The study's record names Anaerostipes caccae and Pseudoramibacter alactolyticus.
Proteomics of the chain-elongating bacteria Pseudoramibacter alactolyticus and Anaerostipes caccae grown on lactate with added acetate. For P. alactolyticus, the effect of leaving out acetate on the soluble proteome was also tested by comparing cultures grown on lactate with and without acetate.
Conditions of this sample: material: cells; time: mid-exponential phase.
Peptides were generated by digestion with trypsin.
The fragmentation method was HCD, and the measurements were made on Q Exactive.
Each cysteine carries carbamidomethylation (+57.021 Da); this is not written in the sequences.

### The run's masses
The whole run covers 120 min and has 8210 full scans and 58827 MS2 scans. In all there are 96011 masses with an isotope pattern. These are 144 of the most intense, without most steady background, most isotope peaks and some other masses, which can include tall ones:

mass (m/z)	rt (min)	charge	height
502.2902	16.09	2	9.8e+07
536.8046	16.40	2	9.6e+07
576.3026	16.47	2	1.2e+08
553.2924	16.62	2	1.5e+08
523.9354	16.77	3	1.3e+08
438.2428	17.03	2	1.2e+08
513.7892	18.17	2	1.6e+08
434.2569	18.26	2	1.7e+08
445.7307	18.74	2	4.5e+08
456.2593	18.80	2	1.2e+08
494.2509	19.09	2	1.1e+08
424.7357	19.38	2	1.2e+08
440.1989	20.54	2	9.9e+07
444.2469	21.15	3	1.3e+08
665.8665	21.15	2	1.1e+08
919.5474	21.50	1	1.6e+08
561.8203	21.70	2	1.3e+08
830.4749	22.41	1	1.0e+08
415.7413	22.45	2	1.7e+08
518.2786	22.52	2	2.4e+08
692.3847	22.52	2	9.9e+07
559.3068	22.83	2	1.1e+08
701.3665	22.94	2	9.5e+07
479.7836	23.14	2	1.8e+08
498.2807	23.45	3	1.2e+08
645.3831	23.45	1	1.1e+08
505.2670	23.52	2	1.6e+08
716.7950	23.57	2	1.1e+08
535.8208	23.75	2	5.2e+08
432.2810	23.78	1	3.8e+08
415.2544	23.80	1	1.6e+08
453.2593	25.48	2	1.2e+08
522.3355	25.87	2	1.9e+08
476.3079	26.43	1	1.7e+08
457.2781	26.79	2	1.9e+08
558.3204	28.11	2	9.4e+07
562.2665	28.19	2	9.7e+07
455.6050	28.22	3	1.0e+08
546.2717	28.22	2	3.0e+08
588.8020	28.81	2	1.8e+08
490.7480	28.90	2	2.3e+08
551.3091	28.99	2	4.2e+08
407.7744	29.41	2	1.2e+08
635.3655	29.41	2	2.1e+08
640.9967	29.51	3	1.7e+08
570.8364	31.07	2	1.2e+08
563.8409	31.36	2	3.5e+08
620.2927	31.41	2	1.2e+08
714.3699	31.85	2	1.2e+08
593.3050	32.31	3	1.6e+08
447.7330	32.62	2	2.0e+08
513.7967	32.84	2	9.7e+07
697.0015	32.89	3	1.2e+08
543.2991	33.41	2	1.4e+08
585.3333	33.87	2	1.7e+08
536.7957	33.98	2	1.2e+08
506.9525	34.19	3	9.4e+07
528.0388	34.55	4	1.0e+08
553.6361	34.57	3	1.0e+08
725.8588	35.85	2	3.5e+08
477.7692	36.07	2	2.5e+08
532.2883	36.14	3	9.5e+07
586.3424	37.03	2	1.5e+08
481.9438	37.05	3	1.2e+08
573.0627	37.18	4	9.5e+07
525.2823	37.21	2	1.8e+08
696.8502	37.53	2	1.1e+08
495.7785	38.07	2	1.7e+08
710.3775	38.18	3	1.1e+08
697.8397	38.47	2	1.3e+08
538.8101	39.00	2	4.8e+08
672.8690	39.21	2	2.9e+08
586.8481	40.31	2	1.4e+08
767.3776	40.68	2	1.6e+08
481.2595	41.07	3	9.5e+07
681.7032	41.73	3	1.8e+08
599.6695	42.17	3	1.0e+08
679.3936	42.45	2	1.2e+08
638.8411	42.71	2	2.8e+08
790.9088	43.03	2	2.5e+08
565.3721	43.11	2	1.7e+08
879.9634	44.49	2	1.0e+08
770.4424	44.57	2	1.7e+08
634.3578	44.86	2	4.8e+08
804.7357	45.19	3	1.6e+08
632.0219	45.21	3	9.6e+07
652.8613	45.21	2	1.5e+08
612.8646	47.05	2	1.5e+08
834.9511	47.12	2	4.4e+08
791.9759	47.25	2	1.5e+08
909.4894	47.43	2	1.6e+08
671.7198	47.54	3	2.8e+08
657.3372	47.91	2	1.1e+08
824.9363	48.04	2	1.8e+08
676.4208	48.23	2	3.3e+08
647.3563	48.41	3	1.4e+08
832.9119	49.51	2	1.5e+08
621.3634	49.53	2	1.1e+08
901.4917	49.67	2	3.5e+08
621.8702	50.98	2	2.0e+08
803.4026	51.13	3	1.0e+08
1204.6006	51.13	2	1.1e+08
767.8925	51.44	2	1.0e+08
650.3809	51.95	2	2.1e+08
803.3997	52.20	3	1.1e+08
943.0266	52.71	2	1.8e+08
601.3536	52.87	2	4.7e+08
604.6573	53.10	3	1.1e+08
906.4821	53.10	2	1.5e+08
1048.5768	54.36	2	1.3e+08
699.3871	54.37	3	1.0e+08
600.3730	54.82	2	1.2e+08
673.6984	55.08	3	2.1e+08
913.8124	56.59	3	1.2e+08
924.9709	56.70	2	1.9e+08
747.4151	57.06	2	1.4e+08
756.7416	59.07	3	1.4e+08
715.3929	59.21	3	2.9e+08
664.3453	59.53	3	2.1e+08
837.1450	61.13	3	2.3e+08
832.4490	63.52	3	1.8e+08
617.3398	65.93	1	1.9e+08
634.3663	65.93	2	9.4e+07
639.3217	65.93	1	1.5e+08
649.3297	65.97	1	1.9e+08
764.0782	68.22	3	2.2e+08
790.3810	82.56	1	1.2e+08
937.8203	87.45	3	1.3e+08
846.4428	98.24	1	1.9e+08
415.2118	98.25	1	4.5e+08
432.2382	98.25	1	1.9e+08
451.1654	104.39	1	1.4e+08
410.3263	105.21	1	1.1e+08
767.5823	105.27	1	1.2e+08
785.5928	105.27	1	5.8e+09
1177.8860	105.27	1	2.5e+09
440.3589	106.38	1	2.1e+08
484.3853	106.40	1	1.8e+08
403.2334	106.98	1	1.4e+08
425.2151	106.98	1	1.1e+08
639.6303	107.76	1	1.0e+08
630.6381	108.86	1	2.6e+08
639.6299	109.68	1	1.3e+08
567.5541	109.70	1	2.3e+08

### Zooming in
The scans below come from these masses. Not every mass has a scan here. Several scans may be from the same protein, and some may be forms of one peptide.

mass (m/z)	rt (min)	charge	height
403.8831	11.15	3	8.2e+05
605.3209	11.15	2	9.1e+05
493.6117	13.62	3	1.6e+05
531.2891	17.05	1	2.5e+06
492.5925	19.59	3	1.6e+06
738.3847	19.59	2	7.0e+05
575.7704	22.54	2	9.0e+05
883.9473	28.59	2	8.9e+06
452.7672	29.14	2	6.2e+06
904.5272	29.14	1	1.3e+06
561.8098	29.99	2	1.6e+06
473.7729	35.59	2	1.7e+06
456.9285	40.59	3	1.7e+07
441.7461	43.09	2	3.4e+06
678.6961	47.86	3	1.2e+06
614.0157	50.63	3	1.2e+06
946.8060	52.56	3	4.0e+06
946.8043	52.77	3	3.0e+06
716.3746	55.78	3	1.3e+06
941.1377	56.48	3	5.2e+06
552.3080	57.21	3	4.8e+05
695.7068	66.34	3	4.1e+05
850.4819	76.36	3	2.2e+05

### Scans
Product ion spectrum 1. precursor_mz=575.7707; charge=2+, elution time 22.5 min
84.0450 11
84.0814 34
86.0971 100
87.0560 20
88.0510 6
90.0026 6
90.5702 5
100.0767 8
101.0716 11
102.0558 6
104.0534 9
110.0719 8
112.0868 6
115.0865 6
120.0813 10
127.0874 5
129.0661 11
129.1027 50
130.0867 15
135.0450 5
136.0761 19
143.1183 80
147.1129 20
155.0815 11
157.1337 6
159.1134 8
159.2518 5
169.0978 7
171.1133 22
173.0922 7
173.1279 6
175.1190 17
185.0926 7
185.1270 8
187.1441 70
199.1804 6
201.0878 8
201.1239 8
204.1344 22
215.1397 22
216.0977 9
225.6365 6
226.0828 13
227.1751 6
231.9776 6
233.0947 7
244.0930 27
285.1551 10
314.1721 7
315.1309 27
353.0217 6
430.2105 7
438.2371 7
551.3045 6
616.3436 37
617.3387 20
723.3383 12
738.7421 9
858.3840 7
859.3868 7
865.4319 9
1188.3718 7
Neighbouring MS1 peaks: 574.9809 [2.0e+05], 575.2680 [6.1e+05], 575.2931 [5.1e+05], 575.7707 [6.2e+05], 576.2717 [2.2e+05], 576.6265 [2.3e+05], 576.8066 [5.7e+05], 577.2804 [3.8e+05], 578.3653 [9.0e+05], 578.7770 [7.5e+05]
Identified fragments: none made
Match: none found

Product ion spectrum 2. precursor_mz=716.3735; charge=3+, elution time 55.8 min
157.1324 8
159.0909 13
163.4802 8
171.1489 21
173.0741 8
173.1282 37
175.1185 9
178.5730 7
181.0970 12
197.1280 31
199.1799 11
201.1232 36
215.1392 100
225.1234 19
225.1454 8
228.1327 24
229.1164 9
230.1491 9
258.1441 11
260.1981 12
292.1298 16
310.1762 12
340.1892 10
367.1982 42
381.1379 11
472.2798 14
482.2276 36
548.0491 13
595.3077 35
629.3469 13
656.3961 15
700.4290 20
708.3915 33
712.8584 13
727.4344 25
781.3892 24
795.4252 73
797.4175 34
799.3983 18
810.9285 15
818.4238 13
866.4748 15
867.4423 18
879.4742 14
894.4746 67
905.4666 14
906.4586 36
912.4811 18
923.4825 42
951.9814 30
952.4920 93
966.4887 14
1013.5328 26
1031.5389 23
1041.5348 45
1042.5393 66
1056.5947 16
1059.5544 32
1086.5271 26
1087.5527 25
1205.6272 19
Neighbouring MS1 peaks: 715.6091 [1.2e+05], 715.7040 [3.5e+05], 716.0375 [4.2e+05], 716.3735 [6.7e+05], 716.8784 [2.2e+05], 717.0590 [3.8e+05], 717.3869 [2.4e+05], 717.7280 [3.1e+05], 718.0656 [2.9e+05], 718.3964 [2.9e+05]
Identified fragments: 173.13: SL-CO internal | 201.12: SL internal | 215.14: a2 | 225.12: b2-H2O | 229.12: ID internal | 292.13: YQ internal | 310.18: y2 | 367.20: y3 | 482.23: y4 | 595.31: y5 | 708.39: y6 | 781.39: b7-H2O | 795.43: y7 | 799.40: b7 | 894.47: b8-H2O | 905.47: y8-H2O | 906.46: y8-NH3 | 912.48: b8 | 923.48: y8 | 951.98: y16^2 | 1041.53: b9-H2O | 1042.54: b9-H2O+i | 1059.55: b9
Match: EIGIDRDLFYQSLLDGYK at M+2 (secure)
Source protein: 3-dehydroquinate synthase (ANACAC_03837, B0MJM5, Anaerostipes caccae)

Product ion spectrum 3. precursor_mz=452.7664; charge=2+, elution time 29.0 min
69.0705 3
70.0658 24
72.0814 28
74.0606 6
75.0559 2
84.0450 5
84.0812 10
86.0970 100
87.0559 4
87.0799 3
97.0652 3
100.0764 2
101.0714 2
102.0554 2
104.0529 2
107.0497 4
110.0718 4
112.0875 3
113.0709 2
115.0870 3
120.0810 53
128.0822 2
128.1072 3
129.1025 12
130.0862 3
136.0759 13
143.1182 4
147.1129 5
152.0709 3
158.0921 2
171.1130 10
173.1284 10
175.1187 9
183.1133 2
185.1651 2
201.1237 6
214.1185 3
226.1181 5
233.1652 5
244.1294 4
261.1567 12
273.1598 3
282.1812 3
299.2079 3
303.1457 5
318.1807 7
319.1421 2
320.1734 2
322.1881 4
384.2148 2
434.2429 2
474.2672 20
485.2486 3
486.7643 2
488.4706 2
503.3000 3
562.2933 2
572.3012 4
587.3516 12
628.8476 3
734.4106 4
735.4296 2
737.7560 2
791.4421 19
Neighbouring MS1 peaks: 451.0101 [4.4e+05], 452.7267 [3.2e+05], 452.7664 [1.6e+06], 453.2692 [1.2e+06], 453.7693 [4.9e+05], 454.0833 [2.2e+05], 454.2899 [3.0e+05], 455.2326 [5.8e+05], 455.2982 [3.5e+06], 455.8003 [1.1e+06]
Identified fragments: 72.08: imm V | 84.08: imm K-NH3 | 86.10: imm L/I | 87.06: imm N | 120.08: imm F | 129.10: y1-H2O | 130.09: y1-NH3 | 143.12: a2 | 147.11: y1 | 171.11: b2 | 214.12: VN internal | 244.13: y2-NH3 | 261.16: y2 | 318.18: b3 | 474.27: y5 | 587.35: y6 | 791.44: y8
Match: IGFLGGVNK (secure)
Source protein: 3-hydroxyacyl-[acyl-carrier-protein] dehydratase FabZ (fabZ, B0MI44, Anaerostipes caccae)

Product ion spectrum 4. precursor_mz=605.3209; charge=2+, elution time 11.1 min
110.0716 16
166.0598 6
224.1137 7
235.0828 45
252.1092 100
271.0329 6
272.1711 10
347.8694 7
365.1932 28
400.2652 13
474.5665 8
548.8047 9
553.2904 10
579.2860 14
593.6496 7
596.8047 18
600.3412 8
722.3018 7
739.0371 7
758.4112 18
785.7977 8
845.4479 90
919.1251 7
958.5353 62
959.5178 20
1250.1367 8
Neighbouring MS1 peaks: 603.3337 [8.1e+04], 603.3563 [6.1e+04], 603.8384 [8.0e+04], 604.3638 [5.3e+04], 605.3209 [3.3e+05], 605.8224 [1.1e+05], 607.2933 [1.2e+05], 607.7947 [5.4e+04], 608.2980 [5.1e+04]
Identified fragments: 110.07: imm H | 224.11: a2 | 235.08: b2-NH3 | 252.11: b2 | 272.17: y2 | 365.19: b3 | 400.27: y3 | 596.80: parent-NH3^2 | 600.34: y5 | 758.41: y7 | 845.45: y8 | 958.54: y9
Match: NHISGTAEKPR (secure)
Source protein: Large ribosomal subunit protein uL18 (rplR, B0MGV3, Anaerostipes caccae)

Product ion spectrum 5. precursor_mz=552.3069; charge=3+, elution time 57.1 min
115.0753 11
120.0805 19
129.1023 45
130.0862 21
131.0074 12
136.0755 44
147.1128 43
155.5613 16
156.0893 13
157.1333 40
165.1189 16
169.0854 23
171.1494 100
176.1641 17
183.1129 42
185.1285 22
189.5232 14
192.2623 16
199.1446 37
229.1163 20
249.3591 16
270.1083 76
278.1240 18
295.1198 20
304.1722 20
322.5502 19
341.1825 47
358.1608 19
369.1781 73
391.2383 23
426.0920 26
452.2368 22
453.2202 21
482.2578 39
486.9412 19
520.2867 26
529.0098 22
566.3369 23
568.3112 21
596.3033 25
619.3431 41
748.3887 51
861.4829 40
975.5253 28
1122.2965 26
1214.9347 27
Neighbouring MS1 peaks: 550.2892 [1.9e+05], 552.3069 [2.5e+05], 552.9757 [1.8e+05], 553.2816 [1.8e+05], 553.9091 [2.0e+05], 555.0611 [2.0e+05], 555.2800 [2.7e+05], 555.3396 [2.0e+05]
Identified fragments: 129.10: y1-H2O | 130.09: y1-NH3 | 147.11: y1 | 171.15: a2 | 199.14: b2 | 270.11: PGD internal | 358.16: EVE internal | 369.18: VPGD internal | 391.24: y3 | 520.29: y4 | 596.30: PGDVLN internal | 619.34: y5 | 748.39: y6 | 861.48: y7 | 975.53: y8
Match: VVPGDVLNLEVEMIK (secure)
Source protein: 3-hydroxyacyl-[acyl-carrier-protein] dehydratase FabZ (fabZ, B0MI44, Anaerostipes caccae)

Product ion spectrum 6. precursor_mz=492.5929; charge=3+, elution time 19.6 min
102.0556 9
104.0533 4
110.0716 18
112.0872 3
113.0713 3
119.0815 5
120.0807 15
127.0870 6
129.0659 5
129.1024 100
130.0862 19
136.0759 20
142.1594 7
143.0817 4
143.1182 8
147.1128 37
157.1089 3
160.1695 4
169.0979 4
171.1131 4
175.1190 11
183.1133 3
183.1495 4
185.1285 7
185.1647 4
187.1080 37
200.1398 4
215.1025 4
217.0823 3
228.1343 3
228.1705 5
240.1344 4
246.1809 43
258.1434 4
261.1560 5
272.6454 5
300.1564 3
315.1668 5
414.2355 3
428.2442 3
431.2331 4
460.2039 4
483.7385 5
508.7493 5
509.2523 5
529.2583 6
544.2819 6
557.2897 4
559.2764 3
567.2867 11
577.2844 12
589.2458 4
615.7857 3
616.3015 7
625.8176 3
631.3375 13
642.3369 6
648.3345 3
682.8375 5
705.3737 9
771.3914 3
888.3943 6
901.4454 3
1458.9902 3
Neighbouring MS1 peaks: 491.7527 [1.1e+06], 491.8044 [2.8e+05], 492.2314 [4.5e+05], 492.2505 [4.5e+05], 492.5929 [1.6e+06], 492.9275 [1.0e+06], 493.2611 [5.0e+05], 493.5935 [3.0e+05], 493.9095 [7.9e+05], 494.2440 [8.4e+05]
Identified fragments: 102.06: imm E | 129.10: y1-H2O | 130.09: y1-NH3 | 147.11: y1 | 187.11: a2 | 215.10: b2 | 228.17: y2-H2O | 246.18: y2 | 300.16: ADL internal | 315.17: KAD internal | 414.24: b4 | 460.20: KTDD internal | 529.26: b5 | 559.28: y5-H2O | 567.29: y10^2 | 577.28: y5 | 615.79: b11^2 | 631.34: y11^2 | 642.34: b6 | 705.37: y6 | 771.39: b7
Match: DVKADLEKTDDVK (secure)
Source protein: Large ribosomal subunit protein uL18 (rplR, B0MGV3, Anaerostipes caccae)

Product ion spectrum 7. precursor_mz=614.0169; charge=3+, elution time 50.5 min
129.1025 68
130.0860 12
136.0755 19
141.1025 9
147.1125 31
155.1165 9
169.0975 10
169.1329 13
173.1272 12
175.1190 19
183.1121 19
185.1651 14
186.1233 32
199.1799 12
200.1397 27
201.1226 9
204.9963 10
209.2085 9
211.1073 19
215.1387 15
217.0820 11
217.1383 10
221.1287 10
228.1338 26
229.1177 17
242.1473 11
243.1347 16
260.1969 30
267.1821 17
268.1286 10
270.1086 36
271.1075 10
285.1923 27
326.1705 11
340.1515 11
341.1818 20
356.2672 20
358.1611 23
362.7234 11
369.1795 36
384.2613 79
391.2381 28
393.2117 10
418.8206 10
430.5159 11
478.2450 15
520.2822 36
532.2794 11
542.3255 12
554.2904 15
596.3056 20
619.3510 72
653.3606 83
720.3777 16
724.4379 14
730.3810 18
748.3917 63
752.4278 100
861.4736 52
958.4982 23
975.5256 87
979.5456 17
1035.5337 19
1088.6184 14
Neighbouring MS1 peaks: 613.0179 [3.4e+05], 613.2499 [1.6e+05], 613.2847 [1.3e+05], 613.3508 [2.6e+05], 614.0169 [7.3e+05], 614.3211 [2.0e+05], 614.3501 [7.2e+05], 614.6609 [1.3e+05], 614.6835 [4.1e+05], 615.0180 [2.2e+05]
Relative to scan 5, this peptide measures about 185.13 Da heavier. Shared peaks include that scan's y1, y3, y4, y5, y6, y7 and y8.
Identified fragments: 129.10: y1-H2O | 130.09: y1-NH3 | 147.11: y1 | 169.10: b2-NH3 | 186.12: b2 | 200.14: LN-CO internal | 201.12: EV-CO internal | 211.11: EV-H2O internal | 215.14: LE-CO internal | 228.13: LN internal | 229.12: EV internal | 243.13: LE internal | 260.20: y2 | 267.18: b3-H2O | 270.11: PGD internal | 285.19: b3 | 340.15: EVE-H2O internal | 356.27: a4 | 358.16: EVE internal | 369.18: VPGD internal | 384.26: b4 | 391.24: y3 | 520.28: y4 | 596.31: PGDVLN internal | 619.35: y5 | 653.36: b7 | 720.38: y13-NH3^2 | 724.44: a8 | 730.38: y6-H2O | 748.39: y6 | 752.43: b8 | 861.47: y7 | 958.50: y8-NH3 | 975.53: y8 | 979.55: b10 | 1088.62: y9
Match: GKVVPGDVLNLEVEMIK (secure)
Source protein: 3-hydroxyacyl-[acyl-carrier-protein] dehydratase FabZ (fabZ, B0MI44, Anaerostipes caccae)

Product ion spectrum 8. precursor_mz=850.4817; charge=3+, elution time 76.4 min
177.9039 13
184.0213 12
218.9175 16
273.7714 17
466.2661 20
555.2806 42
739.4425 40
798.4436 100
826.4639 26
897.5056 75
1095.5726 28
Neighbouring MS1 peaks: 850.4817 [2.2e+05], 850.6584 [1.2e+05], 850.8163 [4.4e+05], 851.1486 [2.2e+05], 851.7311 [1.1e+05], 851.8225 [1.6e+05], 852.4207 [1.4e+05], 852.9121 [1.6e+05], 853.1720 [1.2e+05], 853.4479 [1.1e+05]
Identified fragments: 555.28: PIDSAA internal | 739.44: b7 | 798.44: y8 | 826.46: b8 | 897.51: y9 | 1095.57: b11
Match: QIVGDLISPGDFVVLVVPIDSAAPK (uncertain)
Source protein: Hydrogenase maturation GTPase HydF (hydF, B0MJA0, Anaerostipes caccae), if the peptide is right

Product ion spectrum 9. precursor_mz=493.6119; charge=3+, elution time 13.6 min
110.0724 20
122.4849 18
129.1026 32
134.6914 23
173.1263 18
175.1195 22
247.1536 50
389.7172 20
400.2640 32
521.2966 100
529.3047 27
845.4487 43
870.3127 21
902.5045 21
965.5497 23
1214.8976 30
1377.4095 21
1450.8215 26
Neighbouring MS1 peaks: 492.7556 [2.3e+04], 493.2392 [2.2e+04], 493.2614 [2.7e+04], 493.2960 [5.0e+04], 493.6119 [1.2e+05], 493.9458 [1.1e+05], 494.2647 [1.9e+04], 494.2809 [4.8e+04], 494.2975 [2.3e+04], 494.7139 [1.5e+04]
Relative to scan 4, this peptide measures about 269.19 Da heavier. Recurring here: that scan's y3 and y8. Moved by the same mass: scan 4's b2 to 521.30 (b4 here).
Identified fragments: 110.07: imm H | 175.12: y1 | 389.72: b7^2 | 400.26: y3 | 521.30: b4 | 529.30: y4 | 845.45: y8
Match: LRNHISGTAEKPR (secure)
Source protein: Large ribosomal subunit protein uL18 (rplR, B0MGV3, Anaerostipes caccae)

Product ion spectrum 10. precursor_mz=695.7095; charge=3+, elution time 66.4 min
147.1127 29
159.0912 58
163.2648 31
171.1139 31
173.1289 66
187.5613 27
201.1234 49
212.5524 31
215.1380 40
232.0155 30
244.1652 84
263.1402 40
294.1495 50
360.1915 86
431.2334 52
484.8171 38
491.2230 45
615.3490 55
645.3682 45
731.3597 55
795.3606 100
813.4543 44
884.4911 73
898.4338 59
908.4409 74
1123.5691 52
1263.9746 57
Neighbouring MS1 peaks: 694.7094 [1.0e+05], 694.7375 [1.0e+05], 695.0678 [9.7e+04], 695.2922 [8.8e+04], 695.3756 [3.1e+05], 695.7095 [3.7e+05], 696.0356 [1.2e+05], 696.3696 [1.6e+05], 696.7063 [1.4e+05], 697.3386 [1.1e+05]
Identified fragments: 147.11: y1 | 173.13: a2 | 201.12: b2 | 294.15: y2 | 615.35: b6-H2O | 731.36: y7-CH4SO | 795.36: y7 | 908.44: y8
Match: ISFIATLPYGILGDTDIM(+15.99)K at M+1 (probable)
Source protein: 3-dehydroquinate synthase (ANACAC_03837, B0MJM5, Anaerostipes caccae)

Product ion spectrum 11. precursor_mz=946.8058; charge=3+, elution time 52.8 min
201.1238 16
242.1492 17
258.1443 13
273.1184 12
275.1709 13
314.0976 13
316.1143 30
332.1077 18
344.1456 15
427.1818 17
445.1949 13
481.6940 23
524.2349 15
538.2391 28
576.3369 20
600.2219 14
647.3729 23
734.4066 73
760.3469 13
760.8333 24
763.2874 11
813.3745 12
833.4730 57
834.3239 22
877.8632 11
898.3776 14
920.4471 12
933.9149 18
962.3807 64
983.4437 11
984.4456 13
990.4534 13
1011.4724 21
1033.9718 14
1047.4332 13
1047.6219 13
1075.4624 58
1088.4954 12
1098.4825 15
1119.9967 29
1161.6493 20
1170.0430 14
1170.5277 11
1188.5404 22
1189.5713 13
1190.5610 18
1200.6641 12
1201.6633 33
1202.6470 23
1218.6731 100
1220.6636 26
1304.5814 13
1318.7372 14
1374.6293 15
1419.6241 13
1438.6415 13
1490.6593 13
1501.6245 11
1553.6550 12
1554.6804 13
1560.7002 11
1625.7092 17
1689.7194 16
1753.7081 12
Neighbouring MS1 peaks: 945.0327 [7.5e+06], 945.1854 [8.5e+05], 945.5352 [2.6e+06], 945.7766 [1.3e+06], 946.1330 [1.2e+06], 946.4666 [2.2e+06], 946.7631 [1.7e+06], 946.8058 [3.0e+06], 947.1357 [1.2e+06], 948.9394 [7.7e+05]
Identified fragments: 201.12: TV internal | 242.15: QI internal | 258.14: y2-NH3 | 273.12: GNT internal | 275.17: y2 | 314.10: DDT-H2O internal | 332.11: DDT internal | 344.15: IDD internal | 445.19: IDDT internal | 481.69: b8^2 | 538.24: b9^2 | 576.34: y5 | 600.22: b5 | 647.37: y6 | 734.41: y7 | 763.29: b6 | 833.47: y8 | 834.32: b7 | 898.38: b8-CH4SO | 962.38: b8 | 1011.47: b9-CH4SO | 1075.46: b9 | 1161.65: y11 | 1170.53: b10-H2O | 1188.54: b10 | 1200.66: y12-H2O | 1201.66: y12-H2O+i | 1218.67: y12 | 1501.62: b13-H2O
Match: SNNHM(+15.99)YAQIIDDTVGNTLVSASTLQK at M+2 (probable) / SNNH(+15.99)MYAQIIDDTVGNTLVSASTLQK at M+2 (outside chance)
Positional isomers that this scan does not fully resolve.
Source protein: Large ribosomal subunit protein uL18 (rplR, B0MGV3, Anaerostipes caccae)

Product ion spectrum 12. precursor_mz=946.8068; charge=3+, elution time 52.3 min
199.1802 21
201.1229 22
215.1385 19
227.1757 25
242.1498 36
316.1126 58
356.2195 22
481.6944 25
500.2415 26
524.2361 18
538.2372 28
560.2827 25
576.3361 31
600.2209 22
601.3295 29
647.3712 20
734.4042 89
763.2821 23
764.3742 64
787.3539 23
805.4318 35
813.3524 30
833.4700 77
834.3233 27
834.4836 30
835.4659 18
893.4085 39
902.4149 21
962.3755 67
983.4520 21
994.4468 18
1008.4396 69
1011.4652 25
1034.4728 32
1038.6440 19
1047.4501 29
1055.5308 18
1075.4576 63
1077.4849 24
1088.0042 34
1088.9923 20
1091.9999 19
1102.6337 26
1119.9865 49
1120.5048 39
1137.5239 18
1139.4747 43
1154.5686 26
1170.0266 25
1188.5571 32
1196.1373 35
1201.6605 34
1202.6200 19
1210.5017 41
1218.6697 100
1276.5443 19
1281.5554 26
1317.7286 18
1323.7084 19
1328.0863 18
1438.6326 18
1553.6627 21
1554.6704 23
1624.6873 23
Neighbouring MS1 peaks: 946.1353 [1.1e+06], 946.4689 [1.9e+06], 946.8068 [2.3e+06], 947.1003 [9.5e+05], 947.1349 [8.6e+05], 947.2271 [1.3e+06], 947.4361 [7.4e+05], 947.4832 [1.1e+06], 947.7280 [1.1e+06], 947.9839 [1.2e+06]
Identified fragments: 481.69: b8^2 | 538.24: b9^2 | 576.34: y5 | 600.22: b5 | 601.33: y12-NH3^2 | 647.37: y6 | 734.40: y7 | 763.28: b6 | 833.47: y8 | 834.32: b7 | 962.38: b8 | 1011.47: b9-CH4SO | 1075.46: b9 | 1188.56: b10 | 1201.66: y12-NH3 | 1218.67: y12 | 1317.73: y13
Match: SNNHM(+15.99)YAQIIDDTVGNTLVSASTLQK at M+2 (favoured) / SNNH(+15.99)MYAQIIDDTVGNTLVSASTLQK at M+2 (outside chance)
Positional isomers that this scan does not fully resolve.
Source protein: Large ribosomal subunit protein uL18 (rplR, B0MGV3, Anaerostipes caccae)

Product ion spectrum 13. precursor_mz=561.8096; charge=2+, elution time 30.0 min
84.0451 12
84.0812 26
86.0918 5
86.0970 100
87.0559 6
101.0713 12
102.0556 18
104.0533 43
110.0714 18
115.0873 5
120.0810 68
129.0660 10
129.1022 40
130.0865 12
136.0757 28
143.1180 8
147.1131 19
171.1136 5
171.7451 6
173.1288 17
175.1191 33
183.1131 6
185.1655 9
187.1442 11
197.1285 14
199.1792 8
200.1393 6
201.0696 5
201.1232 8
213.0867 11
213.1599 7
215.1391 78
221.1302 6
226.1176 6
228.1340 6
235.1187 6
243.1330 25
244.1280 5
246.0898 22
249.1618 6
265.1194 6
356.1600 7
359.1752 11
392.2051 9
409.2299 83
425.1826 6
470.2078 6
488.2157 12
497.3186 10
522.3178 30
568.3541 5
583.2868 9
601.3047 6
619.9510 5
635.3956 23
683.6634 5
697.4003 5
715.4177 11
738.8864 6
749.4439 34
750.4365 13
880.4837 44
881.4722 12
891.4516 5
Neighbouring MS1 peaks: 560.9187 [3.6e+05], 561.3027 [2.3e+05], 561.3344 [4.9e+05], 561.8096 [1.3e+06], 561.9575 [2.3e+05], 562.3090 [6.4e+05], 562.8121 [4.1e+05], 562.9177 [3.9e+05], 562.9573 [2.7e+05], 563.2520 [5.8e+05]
Identified fragments: 84.05: imm E-H2O | 86.10: imm L/I | 87.06: imm N | 102.06: a1 | 104.05: imm M | 110.07: imm H | 175.12: y1 | 200.14: NI-CO internal | 215.14: a2 | 228.13: NI internal | 235.12: PH internal | 243.13: b2 | 246.09: MN internal | 356.16: b3-H2O | 359.18: IMN internal | 392.21: y3-NH3 | 409.23: y3 | 470.21: b4-H2O | 488.22: b4 | 522.32: y4 | 583.29: b5-H2O | 601.30: b5 | 635.40: y5 | 749.44: y6 | 880.48: y7
Match: EIMNIIPHR (secure)
Source protein: 3-hydroxyacyl-[acyl-carrier-protein] dehydratase FabZ (fabZ, B0MI44, Anaerostipes caccae)

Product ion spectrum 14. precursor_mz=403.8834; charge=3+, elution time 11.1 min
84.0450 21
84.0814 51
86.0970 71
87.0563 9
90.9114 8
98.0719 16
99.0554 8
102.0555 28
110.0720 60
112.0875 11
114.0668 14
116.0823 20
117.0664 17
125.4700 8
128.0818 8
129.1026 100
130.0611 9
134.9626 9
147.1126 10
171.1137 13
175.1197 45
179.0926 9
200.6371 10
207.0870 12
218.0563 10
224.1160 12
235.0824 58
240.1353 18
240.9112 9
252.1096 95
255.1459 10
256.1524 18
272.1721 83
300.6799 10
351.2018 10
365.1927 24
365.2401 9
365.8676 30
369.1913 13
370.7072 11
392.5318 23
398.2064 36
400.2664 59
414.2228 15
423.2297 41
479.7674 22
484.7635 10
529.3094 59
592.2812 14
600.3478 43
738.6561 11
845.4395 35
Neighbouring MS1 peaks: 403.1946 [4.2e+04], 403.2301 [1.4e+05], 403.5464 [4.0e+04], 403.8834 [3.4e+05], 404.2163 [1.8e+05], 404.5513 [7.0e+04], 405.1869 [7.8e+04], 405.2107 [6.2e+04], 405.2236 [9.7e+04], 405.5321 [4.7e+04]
Same neutral mass as scan 4, in a different charge state and at about the same time. Shared peaks include scan 4's b2, b3, y2, y3, y5 and y8.
Identified fragments: 84.05: imm E-H2O | 84.08: imm K-NH3 | 86.10: imm L/I | 87.06: a1 | 102.06: imm E | 110.07: imm H | 112.09: imm R-NH3 | 175.12: y1 | 200.64: y3^2 | 224.12: a2 | 235.08: b2-NH3 | 252.11: b2 | 255.15: y2-NH3 | 256.15: y4-H2O^2 | 272.17: y2 | 300.68: y5^2 | 351.20: y6^2 | 365.19: b3 | 365.87: y10^3 | 370.71: y7-H2O^2 | 398.21: parent-NH3^3 | 400.27: y3 | 414.22: y8-H2O^2 | 423.23: y8^2 | 479.77: y9^2 | 529.31: y4 | 592.28: b6-H2O | 600.35: y5 | 845.44: y8
Match: NHISGTAEKPR (secure)
Source protein: Large ribosomal subunit protein uL18 (rplR, B0MGV3, Anaerostipes caccae)

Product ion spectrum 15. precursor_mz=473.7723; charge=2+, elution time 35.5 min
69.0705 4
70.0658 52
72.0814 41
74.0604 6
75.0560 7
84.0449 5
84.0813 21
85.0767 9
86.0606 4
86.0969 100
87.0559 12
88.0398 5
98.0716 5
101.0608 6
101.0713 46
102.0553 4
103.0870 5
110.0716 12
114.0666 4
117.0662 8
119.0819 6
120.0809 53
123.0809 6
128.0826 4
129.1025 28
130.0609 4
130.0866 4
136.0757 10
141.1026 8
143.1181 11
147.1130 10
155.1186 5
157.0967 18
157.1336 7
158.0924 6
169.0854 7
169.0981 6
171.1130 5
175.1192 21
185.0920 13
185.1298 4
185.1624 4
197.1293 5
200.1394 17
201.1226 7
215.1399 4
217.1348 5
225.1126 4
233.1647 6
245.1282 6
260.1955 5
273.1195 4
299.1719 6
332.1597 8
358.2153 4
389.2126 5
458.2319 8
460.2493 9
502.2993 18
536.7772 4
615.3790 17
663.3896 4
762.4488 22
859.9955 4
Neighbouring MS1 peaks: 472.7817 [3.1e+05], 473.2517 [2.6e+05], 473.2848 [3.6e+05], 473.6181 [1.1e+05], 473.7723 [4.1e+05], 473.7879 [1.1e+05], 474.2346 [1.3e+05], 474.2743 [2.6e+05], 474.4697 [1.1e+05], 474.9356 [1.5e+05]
Identified fragments: 70.07: imm P | 72.08: imm V | 86.10: imm L/I | 88.04: imm D | 120.08: imm F | 157.10: a2 | 158.09: y1-NH3 | 175.12: y1 | 185.09: b2 | 217.13: PF-CO internal | 245.13: PF internal | 273.12: y2-NH3 | 332.16: b3 | 389.21: y3 | 502.30: y4 | 615.38: y5 | 762.45: y6
Match: SPFLLVDR (secure)
Source protein: 3-hydroxyacyl-[acyl-carrier-protein] dehydratase FabZ (fabZ, B0MI44, Anaerostipes caccae)

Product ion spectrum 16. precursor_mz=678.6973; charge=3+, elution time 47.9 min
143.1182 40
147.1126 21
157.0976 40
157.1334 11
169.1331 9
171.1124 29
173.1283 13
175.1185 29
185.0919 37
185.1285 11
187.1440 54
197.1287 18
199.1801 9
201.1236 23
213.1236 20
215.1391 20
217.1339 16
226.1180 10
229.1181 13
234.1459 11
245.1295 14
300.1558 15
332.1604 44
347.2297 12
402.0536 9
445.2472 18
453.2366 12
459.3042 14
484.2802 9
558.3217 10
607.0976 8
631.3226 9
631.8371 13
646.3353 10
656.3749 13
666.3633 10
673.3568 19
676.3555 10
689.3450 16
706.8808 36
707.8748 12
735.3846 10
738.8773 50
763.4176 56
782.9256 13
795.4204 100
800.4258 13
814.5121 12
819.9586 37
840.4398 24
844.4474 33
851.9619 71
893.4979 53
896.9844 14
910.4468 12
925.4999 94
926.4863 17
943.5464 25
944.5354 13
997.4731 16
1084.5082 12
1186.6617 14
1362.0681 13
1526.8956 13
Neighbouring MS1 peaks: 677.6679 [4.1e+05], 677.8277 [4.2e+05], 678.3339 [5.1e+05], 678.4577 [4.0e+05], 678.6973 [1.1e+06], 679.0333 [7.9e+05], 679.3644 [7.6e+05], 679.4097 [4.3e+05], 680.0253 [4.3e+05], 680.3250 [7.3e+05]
Against scan 15, this peptide measures about 1087.54 Da heavier. Recurring here: scan 15's b2, b3 and y1.
Identified fragments: 157.10: a2 | 175.12: y1 | 185.09: b2 | 332.16: b3 | 445.25: b4 | 459.30: y4 | 558.32: b5 | 631.84: y10^2 | 689.35: y11^2 | 706.88: y12-CH4SO^2 | 735.38: y6 | 738.88: y12^2 | 763.42: y13-CH4SO^2 | 795.42: y13^2 | 800.43: y7-CH4SO | 819.96: y14-CH4SO^2 | 851.96: y14^2 | 893.50: y15-CH4SO^2 | 925.50: y15^2
Match: SPFLLVDRIEEM(+15.99)EVGKR (secure)
Source protein: 3-hydroxyacyl-[acyl-carrier-protein] dehydratase FabZ (fabZ, B0MI44, Anaerostipes caccae)

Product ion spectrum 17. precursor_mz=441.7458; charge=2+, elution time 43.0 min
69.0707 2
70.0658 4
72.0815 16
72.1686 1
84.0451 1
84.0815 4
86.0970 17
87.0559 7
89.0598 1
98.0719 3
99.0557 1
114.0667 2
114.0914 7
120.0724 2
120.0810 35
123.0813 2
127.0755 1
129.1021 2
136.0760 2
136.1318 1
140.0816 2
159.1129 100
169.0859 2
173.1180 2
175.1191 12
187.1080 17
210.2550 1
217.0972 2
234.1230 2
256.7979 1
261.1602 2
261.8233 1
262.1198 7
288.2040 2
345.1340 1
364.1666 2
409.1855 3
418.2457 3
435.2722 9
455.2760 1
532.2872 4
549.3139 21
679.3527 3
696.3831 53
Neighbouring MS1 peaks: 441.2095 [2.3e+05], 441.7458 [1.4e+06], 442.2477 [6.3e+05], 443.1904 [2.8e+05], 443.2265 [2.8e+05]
Identified fragments: 72.08: imm V | 86.10: imm L/I | 87.06: imm N | 120.08: imm F | 159.11: a2 | 175.12: y1 | 187.11: b2 | 234.12: FN-CO internal | 261.16: FL internal | 262.12: FN internal | 288.20: y2 | 409.19: FNF internal | 418.25: y3-NH3 | 435.27: y3 | 532.29: y4-NH3 | 549.31: y4 | 679.35: y5-NH3 | 696.38: y5
Match: SVFNFLR (secure)
Source protein: Uncharacterized protein (ANACAC_02885, B0MHC3, Anaerostipes caccae)

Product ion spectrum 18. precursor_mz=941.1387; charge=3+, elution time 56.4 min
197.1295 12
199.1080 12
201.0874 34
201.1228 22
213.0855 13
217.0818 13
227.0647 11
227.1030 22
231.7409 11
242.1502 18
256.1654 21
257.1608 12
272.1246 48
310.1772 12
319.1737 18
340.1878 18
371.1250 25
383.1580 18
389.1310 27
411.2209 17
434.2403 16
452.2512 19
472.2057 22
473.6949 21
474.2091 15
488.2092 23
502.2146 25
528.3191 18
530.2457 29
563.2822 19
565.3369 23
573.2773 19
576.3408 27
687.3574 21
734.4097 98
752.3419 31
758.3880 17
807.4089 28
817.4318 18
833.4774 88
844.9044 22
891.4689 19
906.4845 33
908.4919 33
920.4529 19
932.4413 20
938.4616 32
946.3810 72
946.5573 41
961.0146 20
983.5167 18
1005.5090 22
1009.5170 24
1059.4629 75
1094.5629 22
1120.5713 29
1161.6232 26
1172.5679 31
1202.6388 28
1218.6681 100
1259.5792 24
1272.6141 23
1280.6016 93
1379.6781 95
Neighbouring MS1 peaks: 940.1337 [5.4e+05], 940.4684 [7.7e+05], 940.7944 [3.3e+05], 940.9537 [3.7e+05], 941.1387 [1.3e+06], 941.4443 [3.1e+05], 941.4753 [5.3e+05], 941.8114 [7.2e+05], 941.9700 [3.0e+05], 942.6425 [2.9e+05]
Identified fragments: 257.16: y2-H2O | 473.69: b8^2 | 530.25: b9^2 | 576.34: y5 | 734.41: y7 | 752.34: b13^2 | 833.48: y8 | 946.38: b8 | 946.56: y9 | 1059.46: b9 | 1172.57: b10 | 1218.67: y12
Match: SNNHMYAQIIDDTVGNTLVSASTLQK at M+1 (probable)
Source protein: Large ribosomal subunit protein uL18 (rplR, B0MGV3, Anaerostipes caccae)

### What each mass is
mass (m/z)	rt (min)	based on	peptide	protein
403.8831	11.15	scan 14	NHISGTAEKPR	rplR
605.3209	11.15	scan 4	NHISGTAEKPR	rplR
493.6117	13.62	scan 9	LRNHISGTAEKPR	rplR
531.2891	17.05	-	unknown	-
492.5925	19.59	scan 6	DVKADLEKTDDVK	rplR
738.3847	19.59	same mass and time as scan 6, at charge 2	DVKADLEKTDDVK	rplR
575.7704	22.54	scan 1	unknown	-
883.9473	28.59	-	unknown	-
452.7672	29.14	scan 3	IGFLGGVNK	fabZ
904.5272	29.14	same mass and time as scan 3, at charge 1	IGFLGGVNK	fabZ
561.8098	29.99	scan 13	EIMNIIPHR	fabZ
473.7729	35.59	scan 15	SPFLLVDR	fabZ
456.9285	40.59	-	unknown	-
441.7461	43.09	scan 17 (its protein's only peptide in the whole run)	SVFNFLR	Uncharacterized protein (B0MHC3) (rests on one peptide)
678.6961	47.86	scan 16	SPFLLVDRIEEM(+15.99)EVGKR	fabZ
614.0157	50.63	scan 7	GKVVPGDVLNLEVEMIK	fabZ
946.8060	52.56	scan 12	SNNHM(+15.99)YAQIIDDTVGNTLVSASTLQK at M+2 (site uncertain)	rplR
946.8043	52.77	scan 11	SNNHM(+15.99)YAQIIDDTVGNTLVSASTLQK at M+2 (site uncertain)	rplR
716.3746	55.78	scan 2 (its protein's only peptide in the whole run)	EIGIDRDLFYQSLLDGYK at M+2	3-dehydroquinate synthase (B0MJM5) (rests on one peptide)
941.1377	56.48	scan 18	SNNHMYAQIIDDTVGNTLVSASTLQK at M+1	rplR
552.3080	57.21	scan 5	VVPGDVLNLEVEMIK	fabZ
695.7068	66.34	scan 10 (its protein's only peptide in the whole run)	ISFIATLPYGILGDTDIM(+15.99)K at M+1	3-dehydroquinate synthase (B0MJM5) (rests on one peptide)
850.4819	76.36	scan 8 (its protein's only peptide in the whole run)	QIVGDLISPGDFVVLVVPIDSAAPK (uncertain)	hydF, if the peptide is right (rests on one peptide)

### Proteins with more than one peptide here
- Scans 2 and 10: 2 peptides of 3-dehydroquinate synthase (ANACAC_03837, B0MJM5, Anaerostipes caccae). These scans cover residues 163-181 and 345-362 of its 394 residues.
- Scans 3, 5, 7, 13, 15 and 16: 6 peptides of 3-hydroxyacyl-[acyl-carrier-protein] dehydratase FabZ (fabZ, B0MI44, Anaerostipes caccae). These scans cover residues 6-31, 82-90 and 95-111 of its 140 residues.
- Scans 4, 6, 9, 11, 12, 14 and 18: 4 peptides of Large ribosomal subunit protein uL18 (rplR, B0MGV3, Anaerostipes caccae). These scans cover residues 18-30 and 36-74 of its 122 residues.